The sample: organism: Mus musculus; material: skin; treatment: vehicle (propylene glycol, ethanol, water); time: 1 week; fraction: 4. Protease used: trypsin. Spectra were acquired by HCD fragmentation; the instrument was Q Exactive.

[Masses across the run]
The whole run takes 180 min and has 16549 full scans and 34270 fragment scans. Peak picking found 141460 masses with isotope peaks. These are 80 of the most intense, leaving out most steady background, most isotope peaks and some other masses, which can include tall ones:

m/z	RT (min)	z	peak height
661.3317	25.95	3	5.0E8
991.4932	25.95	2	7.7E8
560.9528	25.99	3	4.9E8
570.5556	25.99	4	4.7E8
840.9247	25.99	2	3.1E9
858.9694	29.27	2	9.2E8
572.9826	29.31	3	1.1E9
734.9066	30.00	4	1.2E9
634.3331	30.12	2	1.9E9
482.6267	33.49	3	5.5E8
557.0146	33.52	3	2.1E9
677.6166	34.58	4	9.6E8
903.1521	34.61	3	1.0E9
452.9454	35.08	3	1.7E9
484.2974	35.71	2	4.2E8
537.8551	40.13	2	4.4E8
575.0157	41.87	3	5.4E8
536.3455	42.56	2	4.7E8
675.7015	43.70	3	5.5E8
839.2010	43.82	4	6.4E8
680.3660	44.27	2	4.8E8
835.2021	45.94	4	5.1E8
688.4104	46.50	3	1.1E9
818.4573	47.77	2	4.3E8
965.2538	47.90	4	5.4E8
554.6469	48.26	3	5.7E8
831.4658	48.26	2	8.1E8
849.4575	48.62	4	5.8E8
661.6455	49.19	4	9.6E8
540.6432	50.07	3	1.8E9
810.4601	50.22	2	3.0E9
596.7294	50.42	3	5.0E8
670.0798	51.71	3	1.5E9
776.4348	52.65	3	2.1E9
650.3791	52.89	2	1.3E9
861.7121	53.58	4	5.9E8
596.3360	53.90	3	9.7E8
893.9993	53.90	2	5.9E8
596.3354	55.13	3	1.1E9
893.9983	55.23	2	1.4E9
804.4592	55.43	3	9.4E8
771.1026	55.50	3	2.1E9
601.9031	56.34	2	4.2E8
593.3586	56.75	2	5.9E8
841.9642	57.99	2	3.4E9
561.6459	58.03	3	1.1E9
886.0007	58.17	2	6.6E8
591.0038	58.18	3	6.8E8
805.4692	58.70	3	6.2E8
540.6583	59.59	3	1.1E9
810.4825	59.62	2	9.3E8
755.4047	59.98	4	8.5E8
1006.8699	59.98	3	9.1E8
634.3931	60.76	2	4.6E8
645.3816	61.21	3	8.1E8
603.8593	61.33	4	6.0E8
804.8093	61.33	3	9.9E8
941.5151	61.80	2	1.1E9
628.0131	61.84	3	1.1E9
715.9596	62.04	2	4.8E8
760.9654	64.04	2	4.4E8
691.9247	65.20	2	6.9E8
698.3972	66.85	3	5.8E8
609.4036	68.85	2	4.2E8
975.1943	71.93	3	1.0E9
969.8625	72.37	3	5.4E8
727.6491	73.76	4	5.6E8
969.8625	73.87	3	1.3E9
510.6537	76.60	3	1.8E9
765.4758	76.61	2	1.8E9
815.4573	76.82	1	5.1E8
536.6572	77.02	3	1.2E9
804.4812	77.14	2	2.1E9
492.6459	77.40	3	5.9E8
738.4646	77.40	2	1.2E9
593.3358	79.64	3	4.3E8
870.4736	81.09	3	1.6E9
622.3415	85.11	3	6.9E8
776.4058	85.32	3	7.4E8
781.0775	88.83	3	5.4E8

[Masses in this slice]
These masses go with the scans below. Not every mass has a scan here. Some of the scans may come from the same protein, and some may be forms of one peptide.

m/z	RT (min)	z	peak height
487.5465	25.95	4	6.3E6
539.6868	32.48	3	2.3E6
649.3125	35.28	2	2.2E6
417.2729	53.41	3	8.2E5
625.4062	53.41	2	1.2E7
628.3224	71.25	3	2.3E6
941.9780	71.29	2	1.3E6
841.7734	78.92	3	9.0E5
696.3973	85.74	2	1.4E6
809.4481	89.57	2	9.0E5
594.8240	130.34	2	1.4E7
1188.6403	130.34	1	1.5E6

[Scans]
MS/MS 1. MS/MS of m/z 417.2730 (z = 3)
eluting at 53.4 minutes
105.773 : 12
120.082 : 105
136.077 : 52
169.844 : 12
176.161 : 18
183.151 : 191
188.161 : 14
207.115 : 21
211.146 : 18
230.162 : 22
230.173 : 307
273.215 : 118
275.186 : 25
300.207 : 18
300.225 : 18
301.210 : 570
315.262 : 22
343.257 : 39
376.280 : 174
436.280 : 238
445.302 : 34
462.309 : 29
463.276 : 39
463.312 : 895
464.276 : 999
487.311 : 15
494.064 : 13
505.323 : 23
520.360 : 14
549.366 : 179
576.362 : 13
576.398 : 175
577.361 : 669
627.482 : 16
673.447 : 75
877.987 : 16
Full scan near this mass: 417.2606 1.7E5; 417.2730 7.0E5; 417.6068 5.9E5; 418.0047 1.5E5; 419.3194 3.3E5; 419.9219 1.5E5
Labelled peaks:
136.077  Y immonium
183.151  IP-28 internal
211.146  IP internal
230.173  whole tag
273.215  a1
301.210  b1
376.280  y1
436.280  a2
445.302  y2-18
463.312  y2
464.276  b2
549.366  a3
576.398  y3
577.361  b3
673.447  y4
Leading candidate: (+229.16)-AYIPISK(+229.16) (confidence 0.99)

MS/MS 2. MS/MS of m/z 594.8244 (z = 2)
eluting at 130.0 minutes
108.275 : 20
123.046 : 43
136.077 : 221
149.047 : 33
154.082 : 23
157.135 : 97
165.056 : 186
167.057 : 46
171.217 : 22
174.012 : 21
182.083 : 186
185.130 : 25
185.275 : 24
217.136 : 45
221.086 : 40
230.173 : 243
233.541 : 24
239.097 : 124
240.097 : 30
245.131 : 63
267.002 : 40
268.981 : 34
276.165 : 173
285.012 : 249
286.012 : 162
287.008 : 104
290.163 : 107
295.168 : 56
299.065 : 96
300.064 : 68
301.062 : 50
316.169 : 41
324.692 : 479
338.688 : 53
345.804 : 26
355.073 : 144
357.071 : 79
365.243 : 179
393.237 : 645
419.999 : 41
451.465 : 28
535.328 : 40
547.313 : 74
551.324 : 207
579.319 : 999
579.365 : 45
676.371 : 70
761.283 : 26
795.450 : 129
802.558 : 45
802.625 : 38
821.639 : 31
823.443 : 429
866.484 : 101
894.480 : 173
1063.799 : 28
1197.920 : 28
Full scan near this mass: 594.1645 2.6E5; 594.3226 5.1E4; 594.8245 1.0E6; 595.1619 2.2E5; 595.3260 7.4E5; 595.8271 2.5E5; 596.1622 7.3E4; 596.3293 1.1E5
Labelled peaks:
136.077  Y immonium
157.135  AL-28 internal
182.083  y1
185.130  AL internal
217.136  PF-28 internal
230.173  whole tag
245.131  PF internal
295.168  y2
316.169  PFA internal
365.243  a1
393.237  b1
551.324  a2
579.319  b2
676.371  b3
795.450  a4
823.443  b4
866.484  a5
894.480  b5
Leading candidate: (+229.16)-YWPFALY (confidence 0.99)

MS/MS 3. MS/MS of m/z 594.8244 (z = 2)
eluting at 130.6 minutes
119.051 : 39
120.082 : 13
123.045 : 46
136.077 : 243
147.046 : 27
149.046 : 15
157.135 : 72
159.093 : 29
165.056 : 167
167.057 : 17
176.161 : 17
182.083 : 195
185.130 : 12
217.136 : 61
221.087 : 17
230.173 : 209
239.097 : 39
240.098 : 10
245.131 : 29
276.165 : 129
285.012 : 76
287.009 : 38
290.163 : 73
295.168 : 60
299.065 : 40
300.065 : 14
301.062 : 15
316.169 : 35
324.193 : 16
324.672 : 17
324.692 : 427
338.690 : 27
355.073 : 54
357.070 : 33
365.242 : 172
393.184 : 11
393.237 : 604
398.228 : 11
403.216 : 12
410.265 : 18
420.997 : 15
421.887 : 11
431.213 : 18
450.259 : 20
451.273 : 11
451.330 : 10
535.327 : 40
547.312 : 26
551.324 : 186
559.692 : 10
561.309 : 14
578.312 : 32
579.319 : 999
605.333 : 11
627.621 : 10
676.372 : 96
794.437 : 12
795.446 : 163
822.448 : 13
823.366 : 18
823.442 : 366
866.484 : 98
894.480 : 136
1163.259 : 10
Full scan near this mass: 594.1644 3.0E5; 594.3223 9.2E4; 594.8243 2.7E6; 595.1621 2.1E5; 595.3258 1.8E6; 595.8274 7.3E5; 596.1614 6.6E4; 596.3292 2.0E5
Same precursor as scan 2. The peaks in common include scan 2's b1, b2, b3, b4, b5, y1 and y2.
Labelled peaks:
120.082  F immonium
136.077  Y immonium
157.135  AL-28 internal
159.093  W immonium
182.083  y1
185.130  AL internal
217.136  PF-28 internal
230.173  whole tag
245.131  PF internal
295.168  y2
316.169  PFA internal
365.242  a1
393.237  b1
431.213  WPF internal
551.324  a2
561.309  b2-18
579.319  b2
676.372  b3
795.446  a4
823.442  b4
866.484  a5
894.480  b5
Leading candidate: (+229.16)-YWPFALY (confidence 0.99)

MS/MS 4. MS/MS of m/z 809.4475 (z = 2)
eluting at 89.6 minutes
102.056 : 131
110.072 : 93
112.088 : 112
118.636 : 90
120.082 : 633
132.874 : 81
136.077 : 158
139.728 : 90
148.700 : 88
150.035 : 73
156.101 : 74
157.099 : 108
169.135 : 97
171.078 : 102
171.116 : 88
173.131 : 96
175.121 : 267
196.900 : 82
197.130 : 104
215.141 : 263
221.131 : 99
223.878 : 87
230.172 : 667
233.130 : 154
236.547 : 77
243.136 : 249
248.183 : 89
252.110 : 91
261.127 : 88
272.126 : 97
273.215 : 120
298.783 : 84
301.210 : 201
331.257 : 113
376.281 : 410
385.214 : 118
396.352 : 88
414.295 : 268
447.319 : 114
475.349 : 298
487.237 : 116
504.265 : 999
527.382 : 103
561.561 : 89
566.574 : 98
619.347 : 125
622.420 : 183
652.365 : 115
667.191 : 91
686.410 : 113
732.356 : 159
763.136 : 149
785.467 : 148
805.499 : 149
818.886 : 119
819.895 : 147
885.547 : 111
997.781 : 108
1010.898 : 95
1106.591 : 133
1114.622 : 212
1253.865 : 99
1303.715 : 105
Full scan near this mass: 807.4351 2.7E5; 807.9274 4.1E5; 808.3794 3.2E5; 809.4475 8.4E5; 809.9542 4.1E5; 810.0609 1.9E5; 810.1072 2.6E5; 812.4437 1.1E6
Labelled peaks:
102.056  E immonium
112.088  R-17 immonium
175.121  y1
230.172  whole tag
273.215  a1
301.210  b1
414.295  b2
487.237  y4-17
504.265  y4
527.382  b3
785.467  b5
1114.622  b8
Leading candidate: (+229.16)-ALLEELTDPTMR (confidence 0.99)

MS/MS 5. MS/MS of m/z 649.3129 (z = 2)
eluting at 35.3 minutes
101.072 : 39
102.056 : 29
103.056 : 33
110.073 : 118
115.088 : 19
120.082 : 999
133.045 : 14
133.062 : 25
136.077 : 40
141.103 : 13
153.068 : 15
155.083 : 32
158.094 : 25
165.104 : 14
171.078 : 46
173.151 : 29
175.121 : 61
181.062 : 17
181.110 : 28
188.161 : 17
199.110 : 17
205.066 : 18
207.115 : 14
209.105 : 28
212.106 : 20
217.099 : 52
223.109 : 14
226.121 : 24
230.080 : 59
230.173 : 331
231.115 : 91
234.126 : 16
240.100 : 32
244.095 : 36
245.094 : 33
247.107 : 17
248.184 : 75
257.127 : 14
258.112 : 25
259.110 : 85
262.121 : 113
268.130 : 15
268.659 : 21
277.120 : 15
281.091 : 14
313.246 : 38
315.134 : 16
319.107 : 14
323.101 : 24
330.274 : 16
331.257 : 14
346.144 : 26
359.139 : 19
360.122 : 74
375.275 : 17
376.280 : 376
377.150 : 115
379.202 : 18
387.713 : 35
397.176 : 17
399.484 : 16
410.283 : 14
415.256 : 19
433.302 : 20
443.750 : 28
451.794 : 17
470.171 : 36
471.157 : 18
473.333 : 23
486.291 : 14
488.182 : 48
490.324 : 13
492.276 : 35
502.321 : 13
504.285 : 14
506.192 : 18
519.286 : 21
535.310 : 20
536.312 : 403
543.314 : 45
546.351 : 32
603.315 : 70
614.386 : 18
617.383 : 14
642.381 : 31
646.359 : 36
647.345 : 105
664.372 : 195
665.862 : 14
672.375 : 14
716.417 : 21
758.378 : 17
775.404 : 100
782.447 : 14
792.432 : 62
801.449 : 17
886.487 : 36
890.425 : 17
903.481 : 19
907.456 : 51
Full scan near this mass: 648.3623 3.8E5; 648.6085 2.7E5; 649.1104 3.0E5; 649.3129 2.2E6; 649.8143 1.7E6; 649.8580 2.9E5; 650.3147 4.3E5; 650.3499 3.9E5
Labelled peaks:
101.072  Q immonium
102.056  a1
120.082  F immonium
133.045  C(cam) immonium
230.080  ND internal
230.173  whole tag
234.126  FN-28 internal
244.095  DQ internal
257.127  QQ internal
259.110  b2-18
262.121  FN internal
277.120  b2
376.280  y1
377.150  FND internal
488.182  b4-18
506.192  b4
519.286  y2-17
536.312  y2
646.359  y3-18
647.345  y3-17
664.372  y3
775.404  y4-17
792.432  y4
890.425  y5-17
907.456  y5
Leading candidate: (+42.01)-SFNDQQC(+57.02)K(+229.16) (confidence 0.99)

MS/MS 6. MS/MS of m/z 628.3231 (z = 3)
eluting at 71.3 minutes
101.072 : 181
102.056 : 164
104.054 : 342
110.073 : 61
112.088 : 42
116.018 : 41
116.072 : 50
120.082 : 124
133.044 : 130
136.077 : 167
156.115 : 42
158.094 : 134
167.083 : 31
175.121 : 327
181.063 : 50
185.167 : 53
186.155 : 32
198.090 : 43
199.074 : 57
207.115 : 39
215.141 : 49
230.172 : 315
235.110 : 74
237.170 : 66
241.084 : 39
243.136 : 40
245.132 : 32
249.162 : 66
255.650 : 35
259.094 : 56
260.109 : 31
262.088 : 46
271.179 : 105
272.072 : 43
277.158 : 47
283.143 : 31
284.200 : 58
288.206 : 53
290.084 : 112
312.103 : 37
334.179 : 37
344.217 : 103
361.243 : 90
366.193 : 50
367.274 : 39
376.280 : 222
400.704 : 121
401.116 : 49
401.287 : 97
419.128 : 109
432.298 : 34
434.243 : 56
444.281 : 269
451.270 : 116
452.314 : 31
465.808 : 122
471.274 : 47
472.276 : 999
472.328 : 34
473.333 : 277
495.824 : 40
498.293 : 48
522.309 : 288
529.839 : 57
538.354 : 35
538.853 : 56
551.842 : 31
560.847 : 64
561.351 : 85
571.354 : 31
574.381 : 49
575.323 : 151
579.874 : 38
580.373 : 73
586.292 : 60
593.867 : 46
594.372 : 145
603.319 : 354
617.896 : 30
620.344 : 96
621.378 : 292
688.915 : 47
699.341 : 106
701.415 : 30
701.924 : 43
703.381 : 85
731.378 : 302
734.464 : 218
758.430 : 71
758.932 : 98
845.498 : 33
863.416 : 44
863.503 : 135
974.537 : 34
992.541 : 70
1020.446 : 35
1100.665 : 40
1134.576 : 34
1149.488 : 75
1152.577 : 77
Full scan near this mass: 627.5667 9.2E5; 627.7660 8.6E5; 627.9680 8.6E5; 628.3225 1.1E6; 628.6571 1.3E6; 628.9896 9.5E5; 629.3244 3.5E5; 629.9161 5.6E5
Labelled peaks:
101.072  Q immonium
102.056  E immonium
104.054  M immonium
112.088  R-17 immonium
133.044  C(cam) immonium
136.077  Y immonium
158.094  y1-17
175.121  y1
207.115  AY-28 internal
215.141  EL-28 internal
230.172  whole tag
235.110  AY internal
241.084  EE-18 internal
243.136  EL internal
249.162  YL-28 internal
259.094  EE internal
260.109  QM internal
262.088  C(+57.02)E-28 internal
271.179  y2-17
272.072  C(+57.02)E-18 internal
277.158  YL internal
284.200  LVA internal
288.206  y2
290.084  C(+57.02)E internal
334.179  VAY internal
344.217  b2
401.116  C(+57.02)EE-18 internal
419.128  C(+57.02)EE internal
434.243  y3-17
444.281  a3
451.270  y3
472.276  b3
522.309  y4
575.323  a4
586.292  b4-17
603.319  b4
621.378  y5
703.381  a5
731.378  b5
734.464  y6
845.498  y7-18
863.503  y7
974.537  y8-18
1020.446  b7
1134.576  y9-18
1149.488  b8
1152.577  y9
Leading candidate: (+229.16)-GGQMQC(+57.02)EELVAYLR (confidence 0.99)

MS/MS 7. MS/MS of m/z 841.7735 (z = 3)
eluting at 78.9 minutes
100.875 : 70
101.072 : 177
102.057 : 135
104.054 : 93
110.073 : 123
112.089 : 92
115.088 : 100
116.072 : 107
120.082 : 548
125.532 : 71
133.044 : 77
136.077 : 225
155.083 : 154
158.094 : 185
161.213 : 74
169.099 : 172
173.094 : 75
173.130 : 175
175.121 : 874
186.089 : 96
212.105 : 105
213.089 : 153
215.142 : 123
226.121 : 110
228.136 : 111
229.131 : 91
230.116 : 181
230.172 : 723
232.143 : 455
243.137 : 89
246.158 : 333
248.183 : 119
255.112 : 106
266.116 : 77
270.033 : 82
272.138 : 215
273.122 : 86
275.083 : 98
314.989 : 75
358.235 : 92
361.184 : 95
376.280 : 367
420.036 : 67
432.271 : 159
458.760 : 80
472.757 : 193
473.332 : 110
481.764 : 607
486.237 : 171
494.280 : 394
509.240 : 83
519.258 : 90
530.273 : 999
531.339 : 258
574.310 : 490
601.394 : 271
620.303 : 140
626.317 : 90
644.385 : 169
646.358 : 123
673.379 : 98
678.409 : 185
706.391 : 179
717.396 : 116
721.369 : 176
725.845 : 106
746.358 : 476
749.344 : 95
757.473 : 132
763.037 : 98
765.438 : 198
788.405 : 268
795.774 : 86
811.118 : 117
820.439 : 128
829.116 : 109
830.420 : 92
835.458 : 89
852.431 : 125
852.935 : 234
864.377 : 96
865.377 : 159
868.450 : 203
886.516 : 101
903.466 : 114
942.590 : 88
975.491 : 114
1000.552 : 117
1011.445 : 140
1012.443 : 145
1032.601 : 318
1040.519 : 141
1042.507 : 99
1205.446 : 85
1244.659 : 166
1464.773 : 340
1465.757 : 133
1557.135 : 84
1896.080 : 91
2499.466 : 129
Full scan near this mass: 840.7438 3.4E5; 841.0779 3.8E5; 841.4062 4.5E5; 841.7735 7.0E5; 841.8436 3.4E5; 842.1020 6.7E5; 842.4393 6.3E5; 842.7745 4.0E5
Labelled peaks:
112.089  R-17 immonium
120.082  F immonium
136.077  Y immonium
158.094  y1-17
175.121  y1
228.136  VGA internal
230.172  whole tag
272.138  y2-18
273.122  y2-17
358.235  b2
361.184  y7^2+
472.757  b7^2+
486.237  DVDR internal
530.273  b8^2+
574.310  b4
673.379  b5
721.369  y7
746.358  b12^2+
788.405  b6
820.439  y8
852.431  b14^2+
852.935  b14^2+ isotope
868.450  y16^2+
975.491  y18^2+
1032.601  y10
1042.507  b8-17
1244.659  y12
1464.773  y14
Leading candidate: (+229.16)-GATDVDRN(+0.98)GYPDLVVGAFGVDR (confidence 0.90)

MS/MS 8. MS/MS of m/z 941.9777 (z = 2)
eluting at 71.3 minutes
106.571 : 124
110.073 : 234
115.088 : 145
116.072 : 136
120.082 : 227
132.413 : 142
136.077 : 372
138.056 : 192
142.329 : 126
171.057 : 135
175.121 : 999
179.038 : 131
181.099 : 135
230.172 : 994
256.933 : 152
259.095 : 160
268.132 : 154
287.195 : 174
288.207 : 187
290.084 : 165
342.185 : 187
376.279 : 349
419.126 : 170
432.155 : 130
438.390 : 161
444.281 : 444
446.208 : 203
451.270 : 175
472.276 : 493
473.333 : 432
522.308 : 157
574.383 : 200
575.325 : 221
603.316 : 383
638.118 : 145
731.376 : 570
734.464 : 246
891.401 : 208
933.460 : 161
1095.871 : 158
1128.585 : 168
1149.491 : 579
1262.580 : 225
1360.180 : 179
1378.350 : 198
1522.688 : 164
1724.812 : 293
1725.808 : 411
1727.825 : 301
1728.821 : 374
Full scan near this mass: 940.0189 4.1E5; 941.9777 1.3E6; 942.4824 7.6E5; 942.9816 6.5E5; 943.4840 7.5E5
Same neutral mass as scan 6, at another charge and at about the same time. Recurring here: scan 6's b4, b5, b8, y1, y2, y3, y4 and y6.
Labelled peaks:
136.077  Y immonium
175.121  y1
230.172  whole tag
259.095  EE internal
287.195  b1
288.207  y2
290.084  C(+57.02)E internal
419.126  C(+57.02)EE internal
444.281  a3
451.270  y3
472.276  b3
522.308  y4
575.325  a4
603.316  b4
731.376  b5
734.464  y6
891.401  b6
933.460  parent-17^2+
1149.491  b8
1262.580  b9
Leading candidate: (+229.16)-GGQMQC(+57.02)EELVAYLR (confidence 0.99)

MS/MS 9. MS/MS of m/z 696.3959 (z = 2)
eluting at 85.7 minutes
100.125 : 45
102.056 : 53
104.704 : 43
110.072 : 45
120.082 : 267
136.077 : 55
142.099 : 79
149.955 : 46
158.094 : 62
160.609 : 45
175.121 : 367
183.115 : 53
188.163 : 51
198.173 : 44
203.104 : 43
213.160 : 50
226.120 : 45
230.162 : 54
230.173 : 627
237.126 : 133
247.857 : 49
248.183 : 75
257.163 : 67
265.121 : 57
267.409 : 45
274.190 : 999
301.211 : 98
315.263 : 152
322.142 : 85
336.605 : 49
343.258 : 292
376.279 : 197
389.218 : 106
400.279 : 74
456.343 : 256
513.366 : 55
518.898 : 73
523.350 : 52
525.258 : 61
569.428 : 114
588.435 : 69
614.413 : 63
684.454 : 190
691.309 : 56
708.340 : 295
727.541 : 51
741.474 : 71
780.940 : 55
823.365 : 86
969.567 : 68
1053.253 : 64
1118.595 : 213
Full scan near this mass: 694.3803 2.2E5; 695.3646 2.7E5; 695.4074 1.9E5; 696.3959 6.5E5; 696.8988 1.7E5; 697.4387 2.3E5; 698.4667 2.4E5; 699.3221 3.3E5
Labelled peaks:
120.082  F immonium
158.094  y1-17
175.121  y1
230.173  whole tag
257.163  y2-17
274.190  y2
315.263  a1
343.258  b1
389.218  y3
456.343  b2
569.428  b3
684.454  b4
691.309  y6-17
708.340  y6
741.474  b5
823.365  y7
1118.595  b8
Leading candidate: (+229.16)-LLLN(+0.98)GFDDVR (confidence 0.99)

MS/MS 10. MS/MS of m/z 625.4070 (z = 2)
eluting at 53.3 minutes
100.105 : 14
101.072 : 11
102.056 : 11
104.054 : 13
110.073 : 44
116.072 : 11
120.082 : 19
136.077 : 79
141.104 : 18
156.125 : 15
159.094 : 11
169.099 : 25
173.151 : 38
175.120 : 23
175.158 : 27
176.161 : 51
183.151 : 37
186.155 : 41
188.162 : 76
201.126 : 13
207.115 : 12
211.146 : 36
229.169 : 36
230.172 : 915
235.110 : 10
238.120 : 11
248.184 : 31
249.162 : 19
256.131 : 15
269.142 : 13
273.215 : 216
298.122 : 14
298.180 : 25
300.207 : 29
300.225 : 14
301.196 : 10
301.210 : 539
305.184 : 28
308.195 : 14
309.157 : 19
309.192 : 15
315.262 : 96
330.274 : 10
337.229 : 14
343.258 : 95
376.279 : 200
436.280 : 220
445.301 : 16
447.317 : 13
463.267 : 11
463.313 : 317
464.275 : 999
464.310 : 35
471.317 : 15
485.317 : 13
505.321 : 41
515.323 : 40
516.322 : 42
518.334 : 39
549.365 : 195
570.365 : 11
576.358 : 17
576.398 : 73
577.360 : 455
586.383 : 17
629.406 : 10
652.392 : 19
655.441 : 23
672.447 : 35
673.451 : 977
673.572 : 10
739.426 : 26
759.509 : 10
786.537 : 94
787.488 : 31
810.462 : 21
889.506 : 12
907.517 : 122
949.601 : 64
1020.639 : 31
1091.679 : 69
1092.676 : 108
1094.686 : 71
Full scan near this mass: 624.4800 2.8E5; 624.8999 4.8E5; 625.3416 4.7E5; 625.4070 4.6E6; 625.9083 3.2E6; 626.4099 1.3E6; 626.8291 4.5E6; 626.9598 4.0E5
The same neutral mass as scan 1, at another charge and at about the same time. The peaks in common include that scan's b1, b2, b3, y1, y2, y3 and y4.
Labelled peaks:
136.077  Y immonium
183.151  IP-28 internal
201.126  IS internal
211.146  IP internal
230.172  whole tag
273.215  a1
298.180  PIS internal
301.210  b1
337.229  y4^2+
376.279  y1
436.280  a2
445.301  y2-18
463.313  y2
464.275  b2
549.365  a3
576.398  y3
577.360  b3
655.441  y4-18
673.451  y4
786.537  y5
949.601  y6
Leading candidate: (+229.16)-AYIPISK(+229.16) (confidence 0.99)

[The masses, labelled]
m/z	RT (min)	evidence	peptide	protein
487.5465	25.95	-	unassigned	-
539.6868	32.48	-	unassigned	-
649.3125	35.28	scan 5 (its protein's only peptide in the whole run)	(+42.01)-SFNDQQC(+57.02)K(+229.16)	Prr9 (rests on one peptide)
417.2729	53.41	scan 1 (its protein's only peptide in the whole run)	(+229.16)-AYIPISK(+229.16)	Gpnmb (rests on one peptide)
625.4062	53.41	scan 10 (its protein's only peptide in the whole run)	(+229.16)-AYIPISK(+229.16)	Gpnmb (rests on one peptide)
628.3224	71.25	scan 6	(+229.16)-GGQMQC(+57.02)EELVAYLR	Itgav
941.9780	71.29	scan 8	(+229.16)-GGQMQC(+57.02)EELVAYLR	Itgav
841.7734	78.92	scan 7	(+229.16)-GATDVDRN(+0.98)GYPDLVVGAFGVDR	Itgav
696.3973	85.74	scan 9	(+229.16)-LLLN(+0.98)GFDDVR	Anks1a
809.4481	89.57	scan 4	(+229.16)-ALLEELTDPTMR	Anks1a
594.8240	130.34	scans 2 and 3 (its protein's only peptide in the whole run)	(+229.16)-YWPFALY	Krtap8-1 (or a close relative) (rests on one peptide)
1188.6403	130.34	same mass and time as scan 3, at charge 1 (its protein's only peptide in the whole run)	(+229.16)-YWPFALY	Krtap8-1 (or a close relative) (rests on one peptide)

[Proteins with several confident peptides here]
- Scans 4 and 9: 2 peptides of Ankyrin repeat and SAM domain-containing protein 1A (Anks1a, P59672, Mus musculus). These scans cover residues 184-195 and 733-742 of its 1150 residues.
- Scans 6, 7 and 8: 2 peptides of Integrin alpha-V (Itgav, P43406, Mus musculus). These scans cover residues 440-461 and 560-573 of its 1044 residues.